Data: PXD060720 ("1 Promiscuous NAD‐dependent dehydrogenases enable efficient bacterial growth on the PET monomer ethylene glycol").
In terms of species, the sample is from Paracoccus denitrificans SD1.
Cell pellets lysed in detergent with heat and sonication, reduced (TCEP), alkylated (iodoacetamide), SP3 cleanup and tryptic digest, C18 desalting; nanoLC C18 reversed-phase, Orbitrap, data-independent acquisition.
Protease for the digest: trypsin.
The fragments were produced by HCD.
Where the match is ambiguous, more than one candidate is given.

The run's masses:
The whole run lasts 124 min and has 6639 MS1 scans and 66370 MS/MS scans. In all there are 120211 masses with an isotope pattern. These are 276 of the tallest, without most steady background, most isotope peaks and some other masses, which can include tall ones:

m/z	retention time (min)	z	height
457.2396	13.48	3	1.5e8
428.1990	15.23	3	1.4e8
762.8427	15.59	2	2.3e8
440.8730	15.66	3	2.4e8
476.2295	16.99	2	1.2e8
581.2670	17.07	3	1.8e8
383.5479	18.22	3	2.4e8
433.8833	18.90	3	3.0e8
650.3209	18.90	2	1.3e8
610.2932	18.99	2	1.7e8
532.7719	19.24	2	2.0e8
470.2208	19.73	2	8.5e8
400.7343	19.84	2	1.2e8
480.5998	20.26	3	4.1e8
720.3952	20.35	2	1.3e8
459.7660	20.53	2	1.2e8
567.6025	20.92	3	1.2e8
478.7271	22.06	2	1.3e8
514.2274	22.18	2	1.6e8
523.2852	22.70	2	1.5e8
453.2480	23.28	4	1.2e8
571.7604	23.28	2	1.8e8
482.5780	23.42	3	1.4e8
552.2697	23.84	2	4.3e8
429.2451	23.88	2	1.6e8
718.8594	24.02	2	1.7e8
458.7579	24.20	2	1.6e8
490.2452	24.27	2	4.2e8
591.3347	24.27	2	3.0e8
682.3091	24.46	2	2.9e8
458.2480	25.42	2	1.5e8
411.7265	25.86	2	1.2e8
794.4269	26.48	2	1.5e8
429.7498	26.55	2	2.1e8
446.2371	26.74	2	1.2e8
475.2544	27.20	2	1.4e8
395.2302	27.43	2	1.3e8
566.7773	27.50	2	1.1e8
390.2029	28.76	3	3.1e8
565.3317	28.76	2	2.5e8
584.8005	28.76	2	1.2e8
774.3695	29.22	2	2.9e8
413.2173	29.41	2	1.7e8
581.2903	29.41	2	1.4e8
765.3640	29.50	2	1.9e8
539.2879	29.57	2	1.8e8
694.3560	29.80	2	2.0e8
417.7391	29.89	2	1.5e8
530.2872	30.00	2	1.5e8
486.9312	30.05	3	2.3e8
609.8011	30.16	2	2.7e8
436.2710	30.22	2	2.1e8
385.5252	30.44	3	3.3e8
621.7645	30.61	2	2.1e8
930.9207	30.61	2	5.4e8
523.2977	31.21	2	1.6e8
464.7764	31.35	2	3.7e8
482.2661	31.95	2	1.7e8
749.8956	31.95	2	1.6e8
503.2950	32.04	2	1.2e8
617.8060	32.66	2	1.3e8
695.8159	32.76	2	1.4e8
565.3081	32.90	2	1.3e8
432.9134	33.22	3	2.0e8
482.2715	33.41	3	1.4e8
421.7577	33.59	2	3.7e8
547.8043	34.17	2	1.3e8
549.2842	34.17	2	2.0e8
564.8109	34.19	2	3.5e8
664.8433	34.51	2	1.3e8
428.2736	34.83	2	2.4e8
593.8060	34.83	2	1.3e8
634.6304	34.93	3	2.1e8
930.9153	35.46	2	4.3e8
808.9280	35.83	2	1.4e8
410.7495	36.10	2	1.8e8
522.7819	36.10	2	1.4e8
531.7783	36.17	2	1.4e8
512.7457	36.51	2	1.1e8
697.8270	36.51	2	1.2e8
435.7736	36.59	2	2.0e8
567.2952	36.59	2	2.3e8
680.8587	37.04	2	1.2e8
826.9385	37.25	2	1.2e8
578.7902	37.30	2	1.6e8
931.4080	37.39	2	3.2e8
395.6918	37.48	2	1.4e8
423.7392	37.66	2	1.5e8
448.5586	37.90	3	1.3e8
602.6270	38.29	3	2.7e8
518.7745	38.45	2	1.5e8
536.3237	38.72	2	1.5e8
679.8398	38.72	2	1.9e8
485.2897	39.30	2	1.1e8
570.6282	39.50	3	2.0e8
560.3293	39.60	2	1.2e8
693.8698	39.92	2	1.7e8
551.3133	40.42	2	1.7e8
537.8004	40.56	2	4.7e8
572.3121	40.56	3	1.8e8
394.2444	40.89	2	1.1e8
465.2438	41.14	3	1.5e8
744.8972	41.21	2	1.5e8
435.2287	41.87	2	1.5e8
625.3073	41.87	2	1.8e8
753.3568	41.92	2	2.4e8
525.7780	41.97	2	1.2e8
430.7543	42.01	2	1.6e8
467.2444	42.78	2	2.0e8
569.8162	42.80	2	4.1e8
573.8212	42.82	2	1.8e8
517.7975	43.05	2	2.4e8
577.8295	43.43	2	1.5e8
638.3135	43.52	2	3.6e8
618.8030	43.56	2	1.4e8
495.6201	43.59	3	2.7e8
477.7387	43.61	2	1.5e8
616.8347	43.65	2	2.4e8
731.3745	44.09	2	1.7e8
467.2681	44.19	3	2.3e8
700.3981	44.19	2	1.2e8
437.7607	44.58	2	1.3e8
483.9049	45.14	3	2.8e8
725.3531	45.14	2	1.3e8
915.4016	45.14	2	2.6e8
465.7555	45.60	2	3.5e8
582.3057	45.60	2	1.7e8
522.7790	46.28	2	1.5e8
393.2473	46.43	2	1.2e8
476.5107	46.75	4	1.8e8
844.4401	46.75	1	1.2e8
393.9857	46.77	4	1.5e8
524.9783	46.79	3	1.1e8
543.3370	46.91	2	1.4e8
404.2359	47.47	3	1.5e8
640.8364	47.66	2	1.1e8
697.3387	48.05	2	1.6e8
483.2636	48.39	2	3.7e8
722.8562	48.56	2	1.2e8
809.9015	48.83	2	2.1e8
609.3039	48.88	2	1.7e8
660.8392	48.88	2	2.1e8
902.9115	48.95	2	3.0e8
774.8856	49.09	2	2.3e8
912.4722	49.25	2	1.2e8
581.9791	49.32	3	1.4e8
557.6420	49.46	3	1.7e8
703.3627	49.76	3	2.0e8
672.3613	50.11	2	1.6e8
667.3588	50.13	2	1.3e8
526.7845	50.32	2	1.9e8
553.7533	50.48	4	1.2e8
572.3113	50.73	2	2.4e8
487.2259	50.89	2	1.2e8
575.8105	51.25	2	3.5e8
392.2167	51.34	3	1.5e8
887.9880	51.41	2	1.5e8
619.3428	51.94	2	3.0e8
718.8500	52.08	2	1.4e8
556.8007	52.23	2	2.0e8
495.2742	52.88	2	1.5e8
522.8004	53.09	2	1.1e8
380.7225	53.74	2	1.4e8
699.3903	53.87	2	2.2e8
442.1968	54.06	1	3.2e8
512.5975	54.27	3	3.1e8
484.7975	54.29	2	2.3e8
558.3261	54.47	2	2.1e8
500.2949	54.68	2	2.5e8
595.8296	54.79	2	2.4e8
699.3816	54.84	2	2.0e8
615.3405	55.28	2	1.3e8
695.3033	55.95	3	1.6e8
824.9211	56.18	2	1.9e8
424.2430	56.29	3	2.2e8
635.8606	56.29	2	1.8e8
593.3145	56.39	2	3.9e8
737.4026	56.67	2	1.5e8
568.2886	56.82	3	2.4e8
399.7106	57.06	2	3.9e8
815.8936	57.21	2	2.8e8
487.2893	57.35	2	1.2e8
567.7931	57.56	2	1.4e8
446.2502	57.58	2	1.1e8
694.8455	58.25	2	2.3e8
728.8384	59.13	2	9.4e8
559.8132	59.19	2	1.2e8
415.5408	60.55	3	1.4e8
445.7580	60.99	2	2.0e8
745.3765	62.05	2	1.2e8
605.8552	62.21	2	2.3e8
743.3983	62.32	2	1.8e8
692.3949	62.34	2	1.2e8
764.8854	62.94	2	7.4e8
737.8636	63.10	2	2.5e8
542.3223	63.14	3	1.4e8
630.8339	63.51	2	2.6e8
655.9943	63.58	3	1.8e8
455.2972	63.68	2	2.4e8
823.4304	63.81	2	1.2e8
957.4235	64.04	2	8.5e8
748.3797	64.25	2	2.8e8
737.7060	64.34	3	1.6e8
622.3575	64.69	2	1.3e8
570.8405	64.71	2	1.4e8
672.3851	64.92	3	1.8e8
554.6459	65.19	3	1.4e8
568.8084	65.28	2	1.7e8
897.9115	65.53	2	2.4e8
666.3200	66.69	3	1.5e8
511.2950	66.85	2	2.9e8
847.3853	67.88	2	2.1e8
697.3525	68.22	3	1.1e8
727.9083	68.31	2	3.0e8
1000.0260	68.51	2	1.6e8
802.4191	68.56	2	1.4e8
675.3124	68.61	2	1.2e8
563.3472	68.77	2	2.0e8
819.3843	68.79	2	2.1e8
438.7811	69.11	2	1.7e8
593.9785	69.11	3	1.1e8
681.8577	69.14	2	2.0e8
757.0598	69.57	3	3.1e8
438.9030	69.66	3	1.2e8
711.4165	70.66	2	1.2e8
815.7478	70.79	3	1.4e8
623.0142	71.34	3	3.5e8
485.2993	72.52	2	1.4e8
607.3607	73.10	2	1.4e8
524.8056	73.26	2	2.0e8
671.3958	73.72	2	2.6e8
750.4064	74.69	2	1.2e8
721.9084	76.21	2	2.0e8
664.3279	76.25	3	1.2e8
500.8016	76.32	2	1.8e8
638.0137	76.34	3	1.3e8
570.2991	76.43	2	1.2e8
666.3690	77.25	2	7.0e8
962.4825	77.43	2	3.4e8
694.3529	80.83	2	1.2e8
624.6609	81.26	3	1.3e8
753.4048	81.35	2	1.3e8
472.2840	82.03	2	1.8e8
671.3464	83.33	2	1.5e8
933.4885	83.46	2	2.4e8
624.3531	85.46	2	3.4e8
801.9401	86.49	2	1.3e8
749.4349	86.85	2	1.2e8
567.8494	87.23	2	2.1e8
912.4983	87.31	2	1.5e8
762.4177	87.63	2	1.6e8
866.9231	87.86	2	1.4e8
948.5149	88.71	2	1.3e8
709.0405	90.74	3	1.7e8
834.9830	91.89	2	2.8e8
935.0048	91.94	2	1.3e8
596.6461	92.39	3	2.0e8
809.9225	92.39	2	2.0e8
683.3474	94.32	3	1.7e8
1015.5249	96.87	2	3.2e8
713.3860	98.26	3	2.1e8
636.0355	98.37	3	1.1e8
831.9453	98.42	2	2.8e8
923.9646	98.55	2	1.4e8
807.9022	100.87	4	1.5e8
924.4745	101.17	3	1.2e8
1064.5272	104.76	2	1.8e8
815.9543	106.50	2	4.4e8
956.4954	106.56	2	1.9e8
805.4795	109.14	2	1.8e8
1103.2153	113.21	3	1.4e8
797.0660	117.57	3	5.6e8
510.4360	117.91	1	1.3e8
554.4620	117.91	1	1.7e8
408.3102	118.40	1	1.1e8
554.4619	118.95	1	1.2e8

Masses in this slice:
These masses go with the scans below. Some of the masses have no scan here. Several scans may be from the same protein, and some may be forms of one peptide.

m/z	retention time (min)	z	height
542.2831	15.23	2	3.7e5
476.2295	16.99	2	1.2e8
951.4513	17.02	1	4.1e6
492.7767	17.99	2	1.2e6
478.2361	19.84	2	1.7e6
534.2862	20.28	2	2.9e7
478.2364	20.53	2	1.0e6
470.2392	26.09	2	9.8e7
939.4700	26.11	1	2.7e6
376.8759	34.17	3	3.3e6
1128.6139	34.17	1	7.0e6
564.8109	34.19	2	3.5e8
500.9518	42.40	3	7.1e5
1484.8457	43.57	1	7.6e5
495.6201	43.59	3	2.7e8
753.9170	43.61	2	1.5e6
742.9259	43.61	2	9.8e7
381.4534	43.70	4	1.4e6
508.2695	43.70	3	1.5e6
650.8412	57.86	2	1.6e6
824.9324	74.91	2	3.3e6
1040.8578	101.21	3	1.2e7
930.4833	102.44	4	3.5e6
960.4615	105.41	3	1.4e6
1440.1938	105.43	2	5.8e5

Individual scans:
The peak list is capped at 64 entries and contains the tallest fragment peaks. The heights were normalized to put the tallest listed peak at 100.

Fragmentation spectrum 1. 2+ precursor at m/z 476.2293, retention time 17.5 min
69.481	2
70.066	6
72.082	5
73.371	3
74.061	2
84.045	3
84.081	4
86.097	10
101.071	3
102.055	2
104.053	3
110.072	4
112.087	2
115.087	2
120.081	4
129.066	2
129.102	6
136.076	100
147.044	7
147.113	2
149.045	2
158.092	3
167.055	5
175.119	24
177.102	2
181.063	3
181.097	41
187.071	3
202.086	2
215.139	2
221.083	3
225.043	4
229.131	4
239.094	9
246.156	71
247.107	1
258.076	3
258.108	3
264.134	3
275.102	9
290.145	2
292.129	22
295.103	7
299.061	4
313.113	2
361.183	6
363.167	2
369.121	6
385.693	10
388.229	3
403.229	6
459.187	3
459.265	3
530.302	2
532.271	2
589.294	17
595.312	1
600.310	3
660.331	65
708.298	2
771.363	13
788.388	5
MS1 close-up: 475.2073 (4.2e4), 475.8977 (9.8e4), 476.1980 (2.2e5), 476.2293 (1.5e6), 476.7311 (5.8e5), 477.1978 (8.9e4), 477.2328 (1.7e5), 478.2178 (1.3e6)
Peptide matches: {"YQAGELDR": "firm"}
Peak annotations: imm. E-H2O 84.045, imm. L/I 86.097, imm. Q 101.071, imm. E 102.055, imm. R-NH3 112.087, internal AG 129.066, imm. Y 136.076, y1-NH3 158.092, y1 175.119, internal GE 187.071, internal AGE 258.108, a2 264.134, b2-NH3 275.102, y2 290.145, b2 292.129, b3 363.167, y7-H2O 2+ 385.693, y3 403.229, y4 532.271, y5 589.294, y6 660.331, y7-NH3 771.363, y7 788.388

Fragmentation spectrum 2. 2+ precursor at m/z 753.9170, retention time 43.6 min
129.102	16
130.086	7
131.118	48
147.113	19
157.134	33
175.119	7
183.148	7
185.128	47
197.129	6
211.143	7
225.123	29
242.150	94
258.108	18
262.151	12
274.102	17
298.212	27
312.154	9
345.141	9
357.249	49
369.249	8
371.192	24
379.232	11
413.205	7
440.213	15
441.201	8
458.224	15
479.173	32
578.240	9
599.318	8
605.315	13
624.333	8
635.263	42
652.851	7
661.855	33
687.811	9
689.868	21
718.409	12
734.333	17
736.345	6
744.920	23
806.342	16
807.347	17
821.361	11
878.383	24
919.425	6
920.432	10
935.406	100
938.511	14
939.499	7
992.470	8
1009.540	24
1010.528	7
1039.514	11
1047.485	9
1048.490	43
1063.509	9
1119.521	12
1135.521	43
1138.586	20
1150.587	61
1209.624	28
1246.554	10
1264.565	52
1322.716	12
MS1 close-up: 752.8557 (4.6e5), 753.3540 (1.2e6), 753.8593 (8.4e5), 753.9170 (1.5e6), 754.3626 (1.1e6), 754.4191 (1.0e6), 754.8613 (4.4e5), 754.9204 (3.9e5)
Peptide matches: no confident match

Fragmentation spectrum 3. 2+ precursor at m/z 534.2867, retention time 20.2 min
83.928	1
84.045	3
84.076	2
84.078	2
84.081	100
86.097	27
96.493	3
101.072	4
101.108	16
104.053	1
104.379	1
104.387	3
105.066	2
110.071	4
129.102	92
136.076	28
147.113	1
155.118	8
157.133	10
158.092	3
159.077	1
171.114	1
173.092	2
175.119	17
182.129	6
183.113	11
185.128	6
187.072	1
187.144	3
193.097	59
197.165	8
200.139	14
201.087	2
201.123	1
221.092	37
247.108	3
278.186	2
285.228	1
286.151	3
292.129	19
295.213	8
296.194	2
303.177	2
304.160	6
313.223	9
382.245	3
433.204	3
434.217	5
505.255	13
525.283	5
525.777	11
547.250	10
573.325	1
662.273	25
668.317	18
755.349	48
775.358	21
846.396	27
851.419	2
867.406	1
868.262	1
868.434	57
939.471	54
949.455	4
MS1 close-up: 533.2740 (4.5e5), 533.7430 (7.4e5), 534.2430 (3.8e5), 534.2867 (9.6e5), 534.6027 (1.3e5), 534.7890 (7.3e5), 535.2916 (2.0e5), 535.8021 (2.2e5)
Peptide matches: {"KALSYAMQR": "firm"}
Peak annotations: imm. Q-NH3 84.045, imm. K-NH3 84.081, imm. L/I 86.097, imm. Q 101.072, a1 101.108, imm. M 104.053, imm. Y 136.076, internal AL-CO 157.133, y1-NH3 158.092, y1 175.119, b2-H2O 182.129, b2-NH3 183.113, internal AL 185.128, b2 200.139, internal LS 201.123, a3 285.228, y2-NH3 286.151, b3-H2O 295.213, b3-NH3 296.194, y2 303.177, b3 313.223, b4-H2O 382.245, y3 434.217, y4 505.255, prec-H2O 2+ 525.283, prec-NH3 2+ 525.777, y5 668.317, y6 755.349, y7 868.434, y8 939.471
Apparently also in the isolation window: GYALDNEER, charge 2, m/z 533.74; its peaks: b2 221.092, b3 292.129, y2 304.160, y3 433.204, y4 547.250, y5 662.273, y6 775.358, y7 846.396

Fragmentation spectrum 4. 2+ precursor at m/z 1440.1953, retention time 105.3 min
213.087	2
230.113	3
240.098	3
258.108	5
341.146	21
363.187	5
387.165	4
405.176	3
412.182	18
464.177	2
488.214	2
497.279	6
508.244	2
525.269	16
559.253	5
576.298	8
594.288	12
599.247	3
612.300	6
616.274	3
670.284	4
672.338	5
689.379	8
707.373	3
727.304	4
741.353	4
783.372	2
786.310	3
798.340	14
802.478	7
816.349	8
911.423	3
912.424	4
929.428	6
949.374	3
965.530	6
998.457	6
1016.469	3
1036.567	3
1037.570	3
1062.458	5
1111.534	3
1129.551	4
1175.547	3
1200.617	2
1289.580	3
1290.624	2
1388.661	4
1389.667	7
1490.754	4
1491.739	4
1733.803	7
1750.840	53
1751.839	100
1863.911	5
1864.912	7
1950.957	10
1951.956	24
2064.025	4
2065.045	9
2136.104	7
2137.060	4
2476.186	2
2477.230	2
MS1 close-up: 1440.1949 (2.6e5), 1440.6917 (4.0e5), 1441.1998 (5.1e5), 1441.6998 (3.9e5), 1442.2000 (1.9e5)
Peptide matches: {"EQFPDQAISIPYSCTYAYLLNVSEK": "good"}
Peak annotations: a2 230.113, b2-H2O 240.098, b2 258.108, internal PDQ 341.146, y3 363.187, b3-H2O 387.165, b3 405.176, internal PDQA 412.182, internal QFPD 488.214, internal PDQAI 525.269, y5 576.298, b5-H2O 599.247, internal PDQAIS 612.300, y6 689.379, b6-H2O 727.304, b7-H2O 798.340, y7 802.478, b7 816.349, b8-H2O 911.423, b8 929.428, y8 965.530, b9-H2O 998.457, b9 1016.469, y9 1036.567, y9 M+1 1037.570, b10-H2O 1111.534, b10 1129.551, b12 1389.667, y15-NH3 1733.803, y15 1750.840, y15 M+1 1751.839, y16 1863.911, y16 M+1 1864.912, y17 1950.957, y18 2064.025, y18 M+1 2065.045

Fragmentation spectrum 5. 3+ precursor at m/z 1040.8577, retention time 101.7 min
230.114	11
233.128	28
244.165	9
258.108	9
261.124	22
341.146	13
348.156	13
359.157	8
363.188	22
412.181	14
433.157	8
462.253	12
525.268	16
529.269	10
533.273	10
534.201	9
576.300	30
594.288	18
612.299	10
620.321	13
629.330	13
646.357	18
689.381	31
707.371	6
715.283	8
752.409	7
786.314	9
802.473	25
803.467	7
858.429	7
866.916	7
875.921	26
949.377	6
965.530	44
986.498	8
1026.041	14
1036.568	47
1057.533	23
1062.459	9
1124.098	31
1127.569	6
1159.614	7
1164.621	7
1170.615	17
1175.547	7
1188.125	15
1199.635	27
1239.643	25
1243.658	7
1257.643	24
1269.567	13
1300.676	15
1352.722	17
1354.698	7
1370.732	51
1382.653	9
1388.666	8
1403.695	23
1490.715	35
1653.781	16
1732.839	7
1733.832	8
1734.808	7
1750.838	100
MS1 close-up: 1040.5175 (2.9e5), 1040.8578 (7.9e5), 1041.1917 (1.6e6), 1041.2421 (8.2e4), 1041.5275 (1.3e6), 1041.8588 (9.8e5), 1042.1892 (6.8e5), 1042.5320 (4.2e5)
Compared with scan 4, the neutral mass is about 241.18 Da heavier. The peaks in common include that scan's y3, y5, y6, y7, y8, y9 and y15. Moved by the same mass: scan 4's b3 to 646.357 (b5 here), b7 to 1057.533 (b9 here), b8 to 1170.615 (b10 here), b9 to 1257.643 (b11 here), b10 to 1370.732 (b12 here).
Peptide matches: {"LKEQFPDQAISIPYSCTYAYLLNVSEK": "good"}
Peak annotations: internal EQ-CO 230.114, internal PY-CO 233.128, internal EQ 258.108, internal PY 261.124, internal PDQ 341.146, internal PYS 348.156, y3 363.188, internal PDQA 412.181, y4 462.253, internal PDQAI 525.268, b9 2+ 529.269, internal KEQF 533.273, y5 576.300, internal PDQAIS 612.299, b11-H2O 2+ 620.321, b11 2+ 629.330, b5 646.357, y6 689.381, y7 802.473, b7 858.429, y15-H2O 2+ 866.916, y15 2+ 875.921, y8 965.530, b8 986.498, y9 1036.568, b9 1057.533, b10 1170.615, y10 1199.635, b11-H2O 1239.643, b11 1257.643, y11 1300.676, b12-H2O 1352.722, b12 1370.732, y12 1403.695, y13 1490.715, y14 1653.781, y15-H2O 1732.839, y15-NH3 1733.832, y15 1750.838

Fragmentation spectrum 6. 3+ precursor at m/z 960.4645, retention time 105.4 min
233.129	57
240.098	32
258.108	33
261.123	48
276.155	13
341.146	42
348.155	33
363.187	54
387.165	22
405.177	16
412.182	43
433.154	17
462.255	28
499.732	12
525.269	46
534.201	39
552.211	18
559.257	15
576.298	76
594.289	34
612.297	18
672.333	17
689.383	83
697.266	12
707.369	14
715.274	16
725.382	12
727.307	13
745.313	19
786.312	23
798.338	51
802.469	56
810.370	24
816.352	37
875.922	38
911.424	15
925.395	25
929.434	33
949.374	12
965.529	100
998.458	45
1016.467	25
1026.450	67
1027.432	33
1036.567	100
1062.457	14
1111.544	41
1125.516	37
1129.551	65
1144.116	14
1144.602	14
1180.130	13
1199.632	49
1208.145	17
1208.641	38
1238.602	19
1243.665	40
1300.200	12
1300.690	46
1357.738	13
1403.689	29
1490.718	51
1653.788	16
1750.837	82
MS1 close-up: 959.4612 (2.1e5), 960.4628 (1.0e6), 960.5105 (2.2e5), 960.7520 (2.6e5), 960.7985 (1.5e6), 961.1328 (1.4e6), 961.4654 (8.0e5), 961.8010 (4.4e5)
Same neutral mass as scan 4, in a different charge state and at about the same time. The peaks in common include that scan's b10, y3, y5, y6, y7, y8, y9 and y15.
Peptide matches: {"EQFPDQAISIPYSCTYAYLLNVSEK": "good"}
Peak annotations: internal PY-CO 233.129, b2-H2O 240.098, b2 258.108, internal PY 261.123, y2 276.155, internal PDQ 341.146, internal PYS 348.155, y3 363.187, b3-H2O 387.165, b3 405.177, internal PDQA 412.182, y4 462.255, internal PDQAI 525.269, internal PYSCT 552.211, y5 576.298, internal PDQAIS 612.297, y6 689.383, internal PYSCTY 715.274, b6-H2O 727.307, b6 745.313, b7-H2O 798.338, y7 802.469, b7 816.352, y15 2+ 875.922, b8-H2O 911.424, b8 929.434, y8 965.529, b9-H2O 998.458, b9 1016.467, y9 1036.567, b10-H2O 1111.544, b10 1129.551, y10 1199.632, y12 1403.689, y13 1490.718, y14 1653.788, y15 1750.837

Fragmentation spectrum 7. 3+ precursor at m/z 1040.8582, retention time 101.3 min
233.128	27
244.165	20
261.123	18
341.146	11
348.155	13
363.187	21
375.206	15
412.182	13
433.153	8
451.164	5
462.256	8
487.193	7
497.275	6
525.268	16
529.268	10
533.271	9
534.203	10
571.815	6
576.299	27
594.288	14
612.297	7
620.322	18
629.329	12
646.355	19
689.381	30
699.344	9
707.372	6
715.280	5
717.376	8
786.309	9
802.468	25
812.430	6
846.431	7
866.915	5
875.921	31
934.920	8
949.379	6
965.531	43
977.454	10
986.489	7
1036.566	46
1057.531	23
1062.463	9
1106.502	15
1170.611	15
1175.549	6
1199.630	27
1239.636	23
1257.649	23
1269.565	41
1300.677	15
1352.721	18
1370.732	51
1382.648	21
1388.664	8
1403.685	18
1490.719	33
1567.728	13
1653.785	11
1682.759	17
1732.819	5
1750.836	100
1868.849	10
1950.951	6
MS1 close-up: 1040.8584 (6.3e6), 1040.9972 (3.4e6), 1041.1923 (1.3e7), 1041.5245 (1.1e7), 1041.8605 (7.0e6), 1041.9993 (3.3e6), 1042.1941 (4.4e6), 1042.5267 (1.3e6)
Same precursor as scan 5 and at about the same time. The peaks in common include scan 5's y9, y10, y11, y12, y13, y14, y15 and y15 2+.
Peptide matches: {"LKEQFPDQAISIPYSCTYAYLLNVSEK": "good"}
Peak annotations: internal PY-CO 233.128, internal PY 261.123, internal PDQ 341.146, internal PYS 348.155, y3 363.187, internal PDQA 412.182, internal PYSC 451.164, y4 462.256, internal PDQAI 525.268, b9 2+ 529.268, internal KEQF 533.271, y5 576.299, internal PDQAIS 612.297, b11-H2O 2+ 620.322, b11 2+ 629.329, b5 646.355, y6 689.381, internal PYSCTY 715.280, y7 802.468, y15-H2O 2+ 866.915, y15 2+ 875.921, y8 965.531, b8 986.489, y9 1036.566, b9 1057.531, b10 1170.611, y10 1199.630, b11-H2O 1239.636, b11 1257.649, y11 1300.677, b12-H2O 1352.721, b12 1370.732, y12 1403.685, y13 1490.719, y14 1653.785, y15-H2O 1732.819, y15 1750.836, y17 1950.951

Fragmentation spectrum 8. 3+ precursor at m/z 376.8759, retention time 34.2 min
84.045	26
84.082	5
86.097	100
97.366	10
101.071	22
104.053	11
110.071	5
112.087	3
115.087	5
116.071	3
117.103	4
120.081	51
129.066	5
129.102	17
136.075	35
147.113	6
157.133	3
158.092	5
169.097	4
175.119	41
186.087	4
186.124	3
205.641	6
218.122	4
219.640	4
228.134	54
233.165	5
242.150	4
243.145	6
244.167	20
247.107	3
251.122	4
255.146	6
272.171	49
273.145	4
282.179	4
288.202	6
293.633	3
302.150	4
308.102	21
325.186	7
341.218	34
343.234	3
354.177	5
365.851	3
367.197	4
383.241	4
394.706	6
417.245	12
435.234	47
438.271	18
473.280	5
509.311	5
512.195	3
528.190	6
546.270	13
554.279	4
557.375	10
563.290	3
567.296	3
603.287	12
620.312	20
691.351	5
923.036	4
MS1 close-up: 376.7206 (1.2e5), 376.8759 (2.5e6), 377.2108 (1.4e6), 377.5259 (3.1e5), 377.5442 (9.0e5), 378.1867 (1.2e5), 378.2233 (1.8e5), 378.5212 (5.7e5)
Peptide matches: {"VQIPAGQYPR": "firm"}
Peak annotations: imm. Q-NH3 84.045, imm. L/I 86.097, imm. Q 101.071, imm. R-NH3 112.087, internal AG 129.066, imm. Y 136.075, y1-NH3 158.092, internal PA 169.097, y1 175.119, internal GQ 186.087, y3 2+ 218.122, b2 228.134, internal QI 242.150, y2-NH3 255.146, y2 272.171, internal IPA 282.179, y5-NH3 2+ 302.150, b3 341.218, internal PAGQ 354.177, y7 2+ 394.706, y3 435.234, b4 438.271, b5 509.311, y4-NH3 546.270, y4 563.290, y5-NH3 603.287, y5 620.312, y6 691.351

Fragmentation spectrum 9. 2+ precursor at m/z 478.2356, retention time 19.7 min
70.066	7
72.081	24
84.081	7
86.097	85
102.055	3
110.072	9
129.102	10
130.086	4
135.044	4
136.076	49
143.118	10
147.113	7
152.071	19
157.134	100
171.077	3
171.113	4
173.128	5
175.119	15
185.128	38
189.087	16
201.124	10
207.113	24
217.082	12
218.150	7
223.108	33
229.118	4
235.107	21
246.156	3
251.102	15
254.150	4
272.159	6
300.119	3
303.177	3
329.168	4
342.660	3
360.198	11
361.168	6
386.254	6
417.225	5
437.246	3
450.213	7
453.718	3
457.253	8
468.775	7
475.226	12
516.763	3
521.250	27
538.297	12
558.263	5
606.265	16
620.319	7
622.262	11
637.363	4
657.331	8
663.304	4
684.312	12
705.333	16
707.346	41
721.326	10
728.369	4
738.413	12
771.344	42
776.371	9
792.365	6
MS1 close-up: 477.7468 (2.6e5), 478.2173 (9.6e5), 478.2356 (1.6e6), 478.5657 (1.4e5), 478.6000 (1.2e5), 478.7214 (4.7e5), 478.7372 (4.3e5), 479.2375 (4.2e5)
Peptide matches: {"ALSYAM(ox)QR": "firm"}
Peak annotations: imm. L/I 86.097, imm. Y 136.076, a2 157.134, internal LS-CO 173.128, y1 175.119, b2 185.128, internal LS 201.124, internal YA-CO 207.113, internal SY-CO 223.108, internal YA 235.107, internal SY 251.102, b3-H2O 254.150, b3 272.159, y2 303.177, y5 2+ 342.660, y3 450.213, y4-CH4SO 457.253, y4 521.250, y5-CH4SO 620.319, y5 684.312, y6-CH4SO 707.346, y6 771.344

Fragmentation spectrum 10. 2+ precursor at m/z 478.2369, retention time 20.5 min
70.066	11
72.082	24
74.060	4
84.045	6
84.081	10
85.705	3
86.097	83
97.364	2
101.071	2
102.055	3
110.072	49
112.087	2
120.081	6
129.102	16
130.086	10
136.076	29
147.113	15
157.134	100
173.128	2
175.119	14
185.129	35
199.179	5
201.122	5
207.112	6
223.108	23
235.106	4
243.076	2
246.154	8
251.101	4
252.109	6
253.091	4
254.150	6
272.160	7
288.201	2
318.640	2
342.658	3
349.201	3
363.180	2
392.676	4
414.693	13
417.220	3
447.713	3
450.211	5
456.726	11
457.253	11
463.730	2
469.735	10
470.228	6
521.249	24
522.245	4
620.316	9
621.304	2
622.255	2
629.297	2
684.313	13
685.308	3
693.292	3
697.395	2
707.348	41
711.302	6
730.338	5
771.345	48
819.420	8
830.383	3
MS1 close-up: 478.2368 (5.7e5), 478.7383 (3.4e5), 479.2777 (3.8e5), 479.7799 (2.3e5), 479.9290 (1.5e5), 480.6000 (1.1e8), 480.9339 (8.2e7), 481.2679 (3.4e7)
The same precursor as scan 9. The peaks in common include scan 9's b2, b3, y1, y3, y4, y5, y5 2+ and y6.
Peptide matches: {"ALSYAM(ox)QR": "firm"}
Peak annotations: imm. Q-NH3 84.045, imm. L/I 86.097, imm. Q 101.071, imm. R-NH3 112.087, imm. Y 136.076, a2 157.134, internal LS-CO 173.128, y1 175.119, b2 185.129, internal LS 201.122, internal YA-CO 207.112, internal SY-CO 223.108, internal YA 235.106, internal SY 251.101, b3-H2O 254.150, b3 272.160, y5 2+ 342.658, y3 450.211, y4-CH4SO 457.253, y4 521.249, y5-CH4SO 620.316, y5 684.313, y6-CH4SO 707.348, y6 771.345

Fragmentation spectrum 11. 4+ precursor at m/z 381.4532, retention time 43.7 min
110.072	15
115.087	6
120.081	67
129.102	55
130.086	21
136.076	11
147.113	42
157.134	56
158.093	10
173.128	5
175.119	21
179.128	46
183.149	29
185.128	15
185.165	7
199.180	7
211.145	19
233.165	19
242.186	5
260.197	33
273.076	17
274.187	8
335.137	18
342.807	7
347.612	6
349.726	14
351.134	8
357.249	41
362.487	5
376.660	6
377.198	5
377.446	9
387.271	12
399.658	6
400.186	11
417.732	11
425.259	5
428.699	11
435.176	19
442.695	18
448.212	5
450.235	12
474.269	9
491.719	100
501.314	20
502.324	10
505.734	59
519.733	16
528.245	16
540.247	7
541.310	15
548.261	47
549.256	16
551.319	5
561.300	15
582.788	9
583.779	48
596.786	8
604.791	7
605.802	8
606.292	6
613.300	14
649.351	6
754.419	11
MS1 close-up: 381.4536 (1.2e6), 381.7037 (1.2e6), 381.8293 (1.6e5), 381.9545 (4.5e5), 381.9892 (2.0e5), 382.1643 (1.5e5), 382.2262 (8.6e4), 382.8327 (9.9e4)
Peptide matches: {"ALLAEAGYGPGKPLK with a calcium ion in place of two protons (+37.947 Da) (unlocalised)": "tentative"}
Peak annotations: y1-H2O 129.102, y1-NH3 130.086, imm. Y 136.076, y1 147.113, a2 157.134, y3 2+ 179.128, b2 185.128, y2-H2O 242.186, y2 260.197, y3 357.249, prec-NH3 4+ 377.198, prec-NH3 4+ M+1 377.446, b12 2+ 583.779, y12 2+ 613.300

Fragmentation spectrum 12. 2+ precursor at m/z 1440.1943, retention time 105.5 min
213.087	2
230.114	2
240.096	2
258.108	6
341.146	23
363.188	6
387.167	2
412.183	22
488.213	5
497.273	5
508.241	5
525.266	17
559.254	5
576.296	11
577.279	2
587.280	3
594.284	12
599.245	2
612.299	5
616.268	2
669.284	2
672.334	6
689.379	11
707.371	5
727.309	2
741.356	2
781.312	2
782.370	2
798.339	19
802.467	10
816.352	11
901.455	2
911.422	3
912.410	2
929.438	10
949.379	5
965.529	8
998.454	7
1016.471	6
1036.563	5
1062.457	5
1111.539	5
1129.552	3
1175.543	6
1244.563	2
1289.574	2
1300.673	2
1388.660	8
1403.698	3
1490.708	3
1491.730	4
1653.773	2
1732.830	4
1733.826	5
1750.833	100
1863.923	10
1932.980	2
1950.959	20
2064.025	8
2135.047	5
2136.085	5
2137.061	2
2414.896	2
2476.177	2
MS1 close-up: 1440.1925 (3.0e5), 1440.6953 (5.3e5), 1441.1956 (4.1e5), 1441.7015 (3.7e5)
The same precursor as scan 4 and at about the same time. The peaks in common include that scan's y6, y7, y8, y9, y15, y16, y17 and y18.
Peptide matches: {"EQFPDQAISIPYSCTYAYLLNVSEK": "good"}
Peak annotations: internal PD 213.087, a2 230.114, b2-H2O 240.096, b2 258.108, internal PDQ 341.146, y3 363.188, b3-H2O 387.167, internal PDQA 412.183, internal QFPD 488.213, internal PDQAI 525.266, y5 576.296, b5-H2O 599.245, internal PDQAIS 612.299, y6 689.379, b6-H2O 727.309, b7-H2O 798.339, y7 802.467, b7 816.352, b8-H2O 911.422, b8-NH3 912.410, b8 929.438, y8 965.529, b9-H2O 998.454, b9 1016.471, y9 1036.563, b10-H2O 1111.539, b10 1129.552, y11 1300.673, y12 1403.698, y13 1490.708, y14 1653.773, y15-H2O 1732.830, y15-NH3 1733.826, y15 1750.833, y16 1863.923, y17 1950.959, y18 2064.025, y19 2135.047

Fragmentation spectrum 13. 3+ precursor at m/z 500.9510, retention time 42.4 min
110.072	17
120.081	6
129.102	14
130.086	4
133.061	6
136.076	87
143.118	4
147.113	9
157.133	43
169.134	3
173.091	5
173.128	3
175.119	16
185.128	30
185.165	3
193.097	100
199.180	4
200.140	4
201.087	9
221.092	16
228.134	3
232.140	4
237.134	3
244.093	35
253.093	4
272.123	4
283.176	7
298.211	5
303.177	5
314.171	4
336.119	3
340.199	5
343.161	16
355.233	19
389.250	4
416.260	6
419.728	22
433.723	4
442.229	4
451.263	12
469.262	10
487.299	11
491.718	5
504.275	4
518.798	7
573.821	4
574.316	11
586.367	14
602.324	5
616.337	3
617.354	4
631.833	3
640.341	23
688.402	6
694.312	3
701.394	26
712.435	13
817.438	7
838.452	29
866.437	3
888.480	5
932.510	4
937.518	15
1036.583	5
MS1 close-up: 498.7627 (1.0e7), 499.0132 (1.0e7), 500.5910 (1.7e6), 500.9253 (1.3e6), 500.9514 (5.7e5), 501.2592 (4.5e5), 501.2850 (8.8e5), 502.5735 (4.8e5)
Peptide matches: {"ALLAEAGYGP(ox)GKPLK": "speculative", "ALLAEAGYGPGKP(ox)LK": "speculative"}
Too few site-determining ions to place the modification firmly.
Peak annotations (top candidate): y1-H2O 129.102, y1-NH3 130.086, imm. Y 136.076, y1 147.113, a2 157.133, b2 185.128, internal AEA 272.123, internal GKP 283.176, b3 298.211, internal LAE 314.171, y12 2+ 602.324, y7 712.435, y9 932.510

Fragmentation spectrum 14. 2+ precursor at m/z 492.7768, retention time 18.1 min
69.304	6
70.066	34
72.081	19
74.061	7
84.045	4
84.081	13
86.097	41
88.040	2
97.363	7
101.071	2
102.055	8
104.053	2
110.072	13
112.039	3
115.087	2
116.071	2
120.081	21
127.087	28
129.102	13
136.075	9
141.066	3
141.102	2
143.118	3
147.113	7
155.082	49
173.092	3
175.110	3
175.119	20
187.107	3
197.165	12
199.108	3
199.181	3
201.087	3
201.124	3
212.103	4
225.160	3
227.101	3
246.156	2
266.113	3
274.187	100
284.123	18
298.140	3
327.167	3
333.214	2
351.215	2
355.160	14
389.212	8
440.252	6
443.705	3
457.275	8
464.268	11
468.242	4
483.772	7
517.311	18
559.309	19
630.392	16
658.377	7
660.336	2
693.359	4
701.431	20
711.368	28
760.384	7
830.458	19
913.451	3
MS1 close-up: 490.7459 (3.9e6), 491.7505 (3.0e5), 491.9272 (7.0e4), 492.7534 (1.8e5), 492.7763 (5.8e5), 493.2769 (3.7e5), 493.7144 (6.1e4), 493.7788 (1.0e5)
Peptide matches: {"GPEALKDVR": "firm"}
Peak annotations: imm. P 70.066, imm. V 72.081, imm. E-H2O 84.045, imm. K-NH3 84.081, imm. L/I 86.097, imm. D 88.040, imm. E 102.055, a2 127.087, b2 155.082, internal EA-CO 173.092, y1 175.119, internal PE-CO 199.108, internal EA 201.087, internal PE 227.101, b3-H2O 266.113, y2 274.187, b3 284.123, internal PEA 298.140, a4 327.167, y6 2+ 351.215, b4 355.160, y3 389.212, a5 440.252, y8 2+ 464.268, b5 468.242, prec-H2O 2+ 483.772, y4 517.311, y5 630.392, b7-H2O 693.359, y6 701.431, b7 711.368

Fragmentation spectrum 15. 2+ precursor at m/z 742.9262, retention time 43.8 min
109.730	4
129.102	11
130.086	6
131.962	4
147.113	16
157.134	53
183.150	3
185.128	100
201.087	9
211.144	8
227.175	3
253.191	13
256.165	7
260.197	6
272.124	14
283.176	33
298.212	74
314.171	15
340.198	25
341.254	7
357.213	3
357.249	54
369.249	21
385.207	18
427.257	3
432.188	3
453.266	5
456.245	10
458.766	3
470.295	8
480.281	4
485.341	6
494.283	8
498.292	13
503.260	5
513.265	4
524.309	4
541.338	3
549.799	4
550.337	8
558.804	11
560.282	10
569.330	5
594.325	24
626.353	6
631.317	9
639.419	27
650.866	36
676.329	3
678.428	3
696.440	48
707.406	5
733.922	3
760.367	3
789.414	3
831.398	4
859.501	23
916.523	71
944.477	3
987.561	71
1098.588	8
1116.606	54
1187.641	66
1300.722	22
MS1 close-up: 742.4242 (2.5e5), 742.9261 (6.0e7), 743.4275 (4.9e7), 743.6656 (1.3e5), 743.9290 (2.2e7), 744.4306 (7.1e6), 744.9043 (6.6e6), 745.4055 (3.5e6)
Peptide matches: {"ALLAEAGYGPGKPLK": "firm"}
Peak annotations: y1-H2O 129.102, y1-NH3 130.086, y1 147.113, a2 157.134, internal PL-CO 183.150, b2 185.128, internal AE 201.087, internal PL 211.144, internal LL 227.175, y2 260.197, internal AEA 272.124, internal PGK 283.176, b3 298.212, internal LAE 314.171, internal GPGK 340.198, a4 341.254, y3 357.249, b4 369.249, internal LAEA 385.207, internal LLAE 427.257, y9 2+ 458.766, a5 470.295, b5-H2O 480.281, y4 485.341, y10 2+ 494.283, b5 498.292, a6 541.338, y11-H2O 2+ 549.799, y11 2+ 558.804, b6 569.330, y12 2+ 594.325, b7 626.353, y6 639.419, y13 2+ 650.866, y7 696.440, y14 2+ 707.406, prec-H2O 2+ 733.922, b8 789.414, y8 859.501, y9 916.523, y10 987.561, y11-H2O 1098.588, y11 1116.606, y12 1187.641, y13 1300.722

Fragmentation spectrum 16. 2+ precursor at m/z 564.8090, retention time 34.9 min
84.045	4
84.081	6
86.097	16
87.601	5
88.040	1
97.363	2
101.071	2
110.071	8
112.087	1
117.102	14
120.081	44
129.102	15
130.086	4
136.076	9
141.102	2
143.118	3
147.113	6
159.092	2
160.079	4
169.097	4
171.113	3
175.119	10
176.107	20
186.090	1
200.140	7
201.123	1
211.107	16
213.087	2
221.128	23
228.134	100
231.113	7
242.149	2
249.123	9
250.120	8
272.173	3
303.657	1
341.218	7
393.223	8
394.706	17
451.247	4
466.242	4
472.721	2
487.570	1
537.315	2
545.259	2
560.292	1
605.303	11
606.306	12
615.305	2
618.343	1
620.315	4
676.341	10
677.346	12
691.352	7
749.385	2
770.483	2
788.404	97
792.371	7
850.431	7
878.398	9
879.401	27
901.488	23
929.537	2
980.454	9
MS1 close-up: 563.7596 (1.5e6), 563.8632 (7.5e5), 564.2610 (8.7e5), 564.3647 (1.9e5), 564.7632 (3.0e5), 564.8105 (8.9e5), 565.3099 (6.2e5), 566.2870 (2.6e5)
The same neutral mass as scan 8, at another charge. Shared peaks include scan 8's b2, b3, y1, y2, y5, y6 and y7 2+.
Peptide matches: {"VQIPAGQYPR": "firm"}
Peak annotations: imm. Q-NH3 84.045, imm. L/I 86.097, imm. Q 101.071, imm. R-NH3 112.087, imm. Y 136.076, internal PA-CO 141.102, internal PA 169.097, y1 175.119, a2 200.140, b2-NH3 211.107, b2 228.134, internal QI 242.149, y2 272.173, b3 341.218, y7 2+ 394.706, y8 2+ 451.247, y5 620.315, y6 691.352, y7 788.404, y8 901.488

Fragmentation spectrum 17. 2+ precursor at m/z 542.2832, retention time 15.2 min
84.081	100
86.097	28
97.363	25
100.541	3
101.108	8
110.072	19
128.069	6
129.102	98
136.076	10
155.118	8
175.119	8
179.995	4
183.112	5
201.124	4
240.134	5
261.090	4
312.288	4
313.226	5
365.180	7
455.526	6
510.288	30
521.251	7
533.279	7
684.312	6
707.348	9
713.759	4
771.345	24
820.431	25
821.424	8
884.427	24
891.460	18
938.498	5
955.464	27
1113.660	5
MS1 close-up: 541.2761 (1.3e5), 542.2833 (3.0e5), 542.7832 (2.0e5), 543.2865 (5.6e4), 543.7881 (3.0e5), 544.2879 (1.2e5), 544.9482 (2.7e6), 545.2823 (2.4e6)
Compared with scan 3, the neutral mass is about 15.99 Da heavier. The peaks in common include scan 3's b3 and y1. Shifted by that mass: that scan's y4 to 521.251, y5 to 684.312, y6 to 771.345, y7 to 884.427, y8 to 955.464.
Peptide matches: {"KALSYAM(ox)QR": "firm"}
Peak annotations: imm. K-NH3 84.081, imm. L/I 86.097, a1 101.108, imm. Y 136.076, y1 175.119, b2-NH3 183.112, b3 313.226, prec-CH4SO 2+ 510.288, y4 521.251, prec-H2O 2+ 533.279, y5 684.312, y6-CH4SO 707.348, y6 771.345, y7-CH4SO 820.431, y7 884.427, y8 955.464

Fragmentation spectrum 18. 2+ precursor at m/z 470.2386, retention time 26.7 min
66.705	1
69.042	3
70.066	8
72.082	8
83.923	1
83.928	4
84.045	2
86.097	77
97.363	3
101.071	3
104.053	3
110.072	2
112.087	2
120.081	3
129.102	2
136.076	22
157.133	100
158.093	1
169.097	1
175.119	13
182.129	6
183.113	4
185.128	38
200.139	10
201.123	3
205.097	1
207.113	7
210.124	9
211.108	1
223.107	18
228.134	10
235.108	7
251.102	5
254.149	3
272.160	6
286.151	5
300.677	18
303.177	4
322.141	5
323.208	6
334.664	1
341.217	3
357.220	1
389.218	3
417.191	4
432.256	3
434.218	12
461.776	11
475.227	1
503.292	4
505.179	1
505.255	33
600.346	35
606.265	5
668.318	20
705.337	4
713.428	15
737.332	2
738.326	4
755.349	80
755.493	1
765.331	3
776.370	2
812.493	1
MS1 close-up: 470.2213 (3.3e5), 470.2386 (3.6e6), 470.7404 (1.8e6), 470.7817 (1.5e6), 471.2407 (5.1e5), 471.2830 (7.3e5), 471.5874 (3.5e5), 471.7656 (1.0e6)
Against scan 9, the neutral mass is about 15.99 Da lighter. Recurring here: that scan's b2, b3, y1 and y2. Shifted by that mass, divided by the ion's charge: scan 9's y3 to 434.218, y4 to 505.255, y5 to 668.318, y5 2+ to 334.664, y6 to 755.349.
Peptide matches: {"ALSYAMQR": "firm"}
Peak annotations: imm. Q-NH3 84.045, imm. L/I 86.097, imm. Q 101.071, imm. M 104.053, imm. R-NH3 112.087, imm. Y 136.076, a2 157.133, y1-NH3 158.093, y1 175.119, internal LS-H2O 183.113, b2 185.128, internal LS 201.123, internal YA-CO 207.113, internal SY-CO 223.107, internal YA 235.108, internal SY 251.102, b3-H2O 254.149, b3 272.160, y2-NH3 286.151, y2 303.177, internal SYA 322.141, y5 2+ 334.664, y3-NH3 417.191, y3 434.218, y4 505.255, y5 668.318, y6-H2O 737.332, y6-NH3 738.326, y6 755.349
Apparently also in the isolation window: QVLPAGTVR, charge 2, m/z 470.78; its peaks: b2 228.134, b3 341.217, y4 432.256, y5 503.292, y6 600.346, y7 713.428, y8 812.493

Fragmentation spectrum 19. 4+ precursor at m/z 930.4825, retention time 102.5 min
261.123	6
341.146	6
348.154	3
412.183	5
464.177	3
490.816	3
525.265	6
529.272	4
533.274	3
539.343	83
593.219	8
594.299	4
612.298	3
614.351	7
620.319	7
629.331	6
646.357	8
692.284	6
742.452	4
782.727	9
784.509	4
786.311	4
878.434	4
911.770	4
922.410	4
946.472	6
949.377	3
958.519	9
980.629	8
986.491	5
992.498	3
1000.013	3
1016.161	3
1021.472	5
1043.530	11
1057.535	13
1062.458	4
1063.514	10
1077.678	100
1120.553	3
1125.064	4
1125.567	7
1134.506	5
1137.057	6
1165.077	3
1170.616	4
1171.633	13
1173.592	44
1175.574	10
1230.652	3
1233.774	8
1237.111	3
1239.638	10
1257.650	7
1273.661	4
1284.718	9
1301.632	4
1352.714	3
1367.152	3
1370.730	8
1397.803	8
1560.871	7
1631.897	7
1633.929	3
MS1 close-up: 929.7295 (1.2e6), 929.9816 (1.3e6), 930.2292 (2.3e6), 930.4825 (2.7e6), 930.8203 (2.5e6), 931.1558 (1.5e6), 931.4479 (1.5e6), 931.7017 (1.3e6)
Peptide matches: {"LKEQFPDQAISIPYSCTYAYLLNVSEKGPEALK selected as M+3": "good"}
Peak annotations: internal PDQ 341.146, internal PYS 348.154, internal PDQA 412.183, internal PDQAI 525.265, b9 2+ 529.272, internal KEQF 533.274, internal PDQAIS 612.298, y6 614.351, b11-H2O 2+ 620.319, b11 2+ 629.331, b5 646.357, y7 742.452, y21 3+ 782.727, y9 958.519, b8 986.491, y18 2+ 1000.013, y19 2+ 1043.530, b9 1057.535, y20 2+ 1125.064, y20 2+ M+1 1125.567, y21-NH3 2+ 1165.077, b10 1170.616, y11 1171.633, y21 2+ 1173.592, b11-H2O 1239.638, b11 1257.650, y23 2+ 1273.661, y12 1284.718, b12-H2O 1352.714, b12 1370.730, y13 1397.803, y14 1560.871, y15 1631.897

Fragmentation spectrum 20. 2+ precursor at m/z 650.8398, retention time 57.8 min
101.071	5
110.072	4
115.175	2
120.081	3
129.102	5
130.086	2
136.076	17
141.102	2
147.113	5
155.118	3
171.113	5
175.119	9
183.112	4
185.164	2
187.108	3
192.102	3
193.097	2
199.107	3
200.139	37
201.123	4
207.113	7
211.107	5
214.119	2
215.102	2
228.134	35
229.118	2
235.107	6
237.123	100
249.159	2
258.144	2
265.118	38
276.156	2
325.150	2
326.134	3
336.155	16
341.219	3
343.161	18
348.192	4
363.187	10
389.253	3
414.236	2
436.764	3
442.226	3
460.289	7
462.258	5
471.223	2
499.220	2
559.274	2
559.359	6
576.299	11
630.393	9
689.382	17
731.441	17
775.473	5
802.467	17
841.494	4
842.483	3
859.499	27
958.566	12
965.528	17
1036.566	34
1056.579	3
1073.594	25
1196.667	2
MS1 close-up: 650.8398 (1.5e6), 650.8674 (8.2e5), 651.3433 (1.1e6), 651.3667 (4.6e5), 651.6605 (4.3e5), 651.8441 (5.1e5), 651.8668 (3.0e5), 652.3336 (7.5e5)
Compared with scan 6, this peptide measures about 1578.71 Da lighter. The peaks in common include that scan's y2, y3, y4, y5, y6, y7, y8 and y9.
Peptide matches: {"TYAYLLNVSEK": "firm"}
Peak annotations: y1-H2O 129.102, y1-NH3 130.086, imm. Y 136.076, y1 147.113, internal VS 187.108, internal LN-CO 200.139, internal YA-CO 207.113, internal NV 214.119, internal LN 228.134, internal YA 235.107, a2 237.123, y2-H2O 258.144, b2 265.118, y2 276.156, b3 336.155, internal LLN 341.219, internal AYL 348.192, y3 363.187, internal LNVS 414.236, y4 462.258, a4 471.223, b4 499.220, y5-NH3 559.274, y5 576.299, y6 689.382, y7 802.467, y8 965.528, y9 1036.566

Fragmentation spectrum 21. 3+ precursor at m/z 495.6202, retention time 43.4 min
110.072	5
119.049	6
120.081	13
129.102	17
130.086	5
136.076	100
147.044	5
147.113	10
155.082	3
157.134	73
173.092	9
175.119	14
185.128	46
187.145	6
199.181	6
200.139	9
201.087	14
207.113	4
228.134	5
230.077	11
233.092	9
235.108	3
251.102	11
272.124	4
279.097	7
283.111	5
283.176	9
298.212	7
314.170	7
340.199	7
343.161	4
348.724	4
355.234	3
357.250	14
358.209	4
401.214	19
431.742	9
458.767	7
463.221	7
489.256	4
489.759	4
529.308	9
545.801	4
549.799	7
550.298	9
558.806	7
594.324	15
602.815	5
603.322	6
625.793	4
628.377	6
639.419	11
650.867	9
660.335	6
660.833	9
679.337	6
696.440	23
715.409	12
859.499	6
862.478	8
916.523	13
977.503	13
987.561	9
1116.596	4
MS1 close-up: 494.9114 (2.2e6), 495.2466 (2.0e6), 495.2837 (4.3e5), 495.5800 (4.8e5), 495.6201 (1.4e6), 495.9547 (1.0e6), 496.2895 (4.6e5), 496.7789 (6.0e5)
The same neutral mass as scan 15, in a different charge state and at about the same time. The peaks in common include that scan's y8, y9, y9 2+, y10, y11, y11 2+, y12 2+ and y13 2+.
Peptide matches: {"ALLAEAGYGPGKPLK": "firm"}
Peak annotations: y1-H2O 129.102, y1-NH3 130.086, imm. Y 136.076, y1 147.113, internal GP 155.082, a2 157.134, internal AE-CO 173.092, b2 185.128, internal AE 201.087, internal AEA 272.124, internal PGK 283.176, b3 298.212, internal LAE 314.170, internal GPGK 340.199, y7 2+ 348.724, y3 357.250, y9 2+ 458.767, y11-H2O 2+ 549.799, y11-NH3 2+ 550.298, y11 2+ 558.806, y12 2+ 594.324, y6 639.419, y13 2+ 650.867, y7 696.440, y8 859.499, y9 916.523, y10 987.561, y11 1116.596
Apparently also in the isolation window: YDNLDFSVKPER, charge 3, m/z 494.91; its peaks: y1 175.119, b2 279.097, y3 401.214, y4 529.308, y5 628.377, y6 715.409, y7 862.478, y8 977.503

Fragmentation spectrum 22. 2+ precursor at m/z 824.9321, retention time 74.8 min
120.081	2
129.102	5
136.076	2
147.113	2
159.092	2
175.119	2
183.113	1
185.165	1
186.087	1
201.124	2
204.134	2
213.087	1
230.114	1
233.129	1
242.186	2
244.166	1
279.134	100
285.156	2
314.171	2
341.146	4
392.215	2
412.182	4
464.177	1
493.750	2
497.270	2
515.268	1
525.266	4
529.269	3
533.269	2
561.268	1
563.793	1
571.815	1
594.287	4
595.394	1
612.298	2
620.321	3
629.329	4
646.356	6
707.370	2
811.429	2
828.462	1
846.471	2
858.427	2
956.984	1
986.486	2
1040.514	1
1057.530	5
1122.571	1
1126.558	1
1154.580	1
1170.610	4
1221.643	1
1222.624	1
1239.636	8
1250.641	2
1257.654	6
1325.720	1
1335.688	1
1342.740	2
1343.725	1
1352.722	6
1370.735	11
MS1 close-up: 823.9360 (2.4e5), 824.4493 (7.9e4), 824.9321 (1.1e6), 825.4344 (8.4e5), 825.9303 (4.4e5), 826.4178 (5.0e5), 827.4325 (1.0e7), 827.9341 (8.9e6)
Compared with scan 5, this peptide measures about 1471.70 Da lighter. The peaks in common include that scan's b7, b8, b9, b9 2+, b10, b11, b11 2+ and b12. Shifted by that mass: that scan's y15 to 279.134 (y2 here).
Peptide matches: {"LKEQFPDQAISIPY": "firm"}
Peak annotations: imm. F 120.081, imm. Y 136.076, internal IS-H2O 183.113, internal IS 201.124, internal PD 213.087, b2 242.186, y2 279.134, internal PDQ 341.146, y3 392.215, internal PDQA 412.182, b8 2+ 493.750, internal PDQAI 525.266, b9 2+ 529.269, internal KEQF 533.269, internal PDQAIS 612.298, b11-H2O 2+ 620.321, b11 2+ 629.329, b5 646.356, b7 858.427, b8 986.486, b9-NH3 1040.514, b9 1057.530, b10 1170.610, b11-H2O 1239.636, b11 1257.654, a12 1342.740, b12-H2O 1352.722, b12 1370.735

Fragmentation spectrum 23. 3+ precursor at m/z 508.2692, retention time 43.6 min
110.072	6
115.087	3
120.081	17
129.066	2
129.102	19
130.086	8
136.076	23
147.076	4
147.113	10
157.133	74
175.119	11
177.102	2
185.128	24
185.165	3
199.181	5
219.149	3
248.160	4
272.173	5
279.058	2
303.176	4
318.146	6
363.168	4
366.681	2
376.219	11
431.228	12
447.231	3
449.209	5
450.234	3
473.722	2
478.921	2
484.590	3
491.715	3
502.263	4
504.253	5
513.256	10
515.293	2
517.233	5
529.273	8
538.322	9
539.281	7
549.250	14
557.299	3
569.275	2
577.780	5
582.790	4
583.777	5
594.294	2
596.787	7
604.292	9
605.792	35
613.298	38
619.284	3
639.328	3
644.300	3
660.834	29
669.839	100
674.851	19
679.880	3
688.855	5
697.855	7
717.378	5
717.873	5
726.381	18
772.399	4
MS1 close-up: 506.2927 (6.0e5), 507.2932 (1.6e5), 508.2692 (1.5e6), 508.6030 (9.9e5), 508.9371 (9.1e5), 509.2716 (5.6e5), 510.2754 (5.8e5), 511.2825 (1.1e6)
Peptide matches: {"ALLAEAGYGPGKPLK, carrying a calcium ion in place of two protons (+37.947 Da) at an undetermined site": "tentative"}
Peak annotations: internal AG 129.066, y1-H2O 129.102, y1-NH3 130.086, imm. Y 136.076, y1 147.113, a2 157.133, b2 185.128, internal YGP 318.146, y14 3+ 484.590, prec-H2O 3+ 502.263, y11 2+ 577.780, b12 2+ 583.777, y12-H2O 2+ 604.292, y12 2+ 613.298, y13-H2O 2+ 660.834, y13 2+ 669.839, y14-H2O 2+ 717.378, y14-NH3 2+ 717.873, y14 2+ 726.381

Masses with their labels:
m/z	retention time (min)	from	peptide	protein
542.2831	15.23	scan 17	KALSYAM(ox)QR	Extracellular solute-binding protein, family 5 (A1B1N9)
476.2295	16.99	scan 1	YQAGELDR	Extracellular solute-binding protein, family 5 (A1B1N9)
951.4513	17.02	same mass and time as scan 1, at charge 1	YQAGELDR	Extracellular solute-binding protein, family 5 (A1B1N9)
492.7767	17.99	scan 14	GPEALKDVR	Extracellular solute-binding protein, family 5 (A1B1N9)
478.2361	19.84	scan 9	ALSYAM(ox)QR	Extracellular solute-binding protein, family 5 (A1B1N9)
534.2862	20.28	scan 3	KALSYAMQR	Extracellular solute-binding protein, family 5 (A1B1N9)
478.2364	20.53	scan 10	ALSYAM(ox)QR	Extracellular solute-binding protein, family 5 (A1B1N9)
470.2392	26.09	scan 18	ALSYAMQR	Extracellular solute-binding protein, family 5 (A1B1N9)
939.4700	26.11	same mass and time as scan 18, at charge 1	ALSYAMQR	Extracellular solute-binding protein, family 5 (A1B1N9)
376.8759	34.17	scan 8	VQIPAGQYPR	Extracellular solute-binding protein, family 5 (A1B1N9)
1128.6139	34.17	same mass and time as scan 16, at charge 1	VQIPAGQYPR	Extracellular solute-binding protein, family 5 (A1B1N9)
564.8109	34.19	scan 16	VQIPAGQYPR	Extracellular solute-binding protein, family 5 (A1B1N9)
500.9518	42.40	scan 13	ALLAEAGYGP(ox)GKPLK (only a guess)	Extracellular solute-binding protein, family 5 (A1B1N9), if the peptide is right
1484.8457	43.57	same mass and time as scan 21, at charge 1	ALLAEAGYGPGKPLK	Extracellular solute-binding protein, family 5 (A1B1N9)
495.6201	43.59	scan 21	ALLAEAGYGPGKPLK	Extracellular solute-binding protein, family 5 (A1B1N9)
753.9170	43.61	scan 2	unassigned	-
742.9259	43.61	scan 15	ALLAEAGYGPGKPLK	Extracellular solute-binding protein, family 5 (A1B1N9)
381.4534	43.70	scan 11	ALLAEAGYGPGKPLK and a calcium ion in place of two protons (+37.947 Da), position not fixed by the fragments (only a guess)	Extracellular solute-binding protein, family 5 (A1B1N9), if the peptide is right
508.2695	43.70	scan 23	ALLAEAGYGPGKPLK and a calcium ion in place of two protons (+37.947 Da), position not fixed by the fragments (only a guess)	Extracellular solute-binding protein, family 5 (A1B1N9), if the peptide is right
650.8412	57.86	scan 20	TYAYLLNVSEK	Extracellular solute-binding protein, family 5 (A1B1N9)
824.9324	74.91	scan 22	LKEQFPDQAISIPY	Extracellular solute-binding protein, family 5 (A1B1N9)
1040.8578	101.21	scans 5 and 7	LKEQFPDQAISIPYSCTYAYLLNVSEK	Extracellular solute-binding protein, family 5 (A1B1N9)
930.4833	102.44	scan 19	LKEQFPDQAISIPYSCTYAYLLNVSEKGPEALK selected as M+3	Extracellular solute-binding protein, family 5 (A1B1N9)
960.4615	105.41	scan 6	EQFPDQAISIPYSCTYAYLLNVSEK	Extracellular solute-binding protein, family 5 (A1B1N9)
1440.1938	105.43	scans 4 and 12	EQFPDQAISIPYSCTYAYLLNVSEK	Extracellular solute-binding protein, family 5 (A1B1N9)

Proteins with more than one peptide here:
- Scans 1, 3, 4, 5, 6, 7, 8, 9, 10, 12, 14, 15, 16, 17, 18, 19, 20, 21 and 22: 11 peptides of Extracellular solute-binding protein, family 5 (Pden_1328, A1B1N9). These scans cover residues 257-310, 313-321 and 368-382 of its 534 residues. Scans 11, 13 and 23 may belong here too.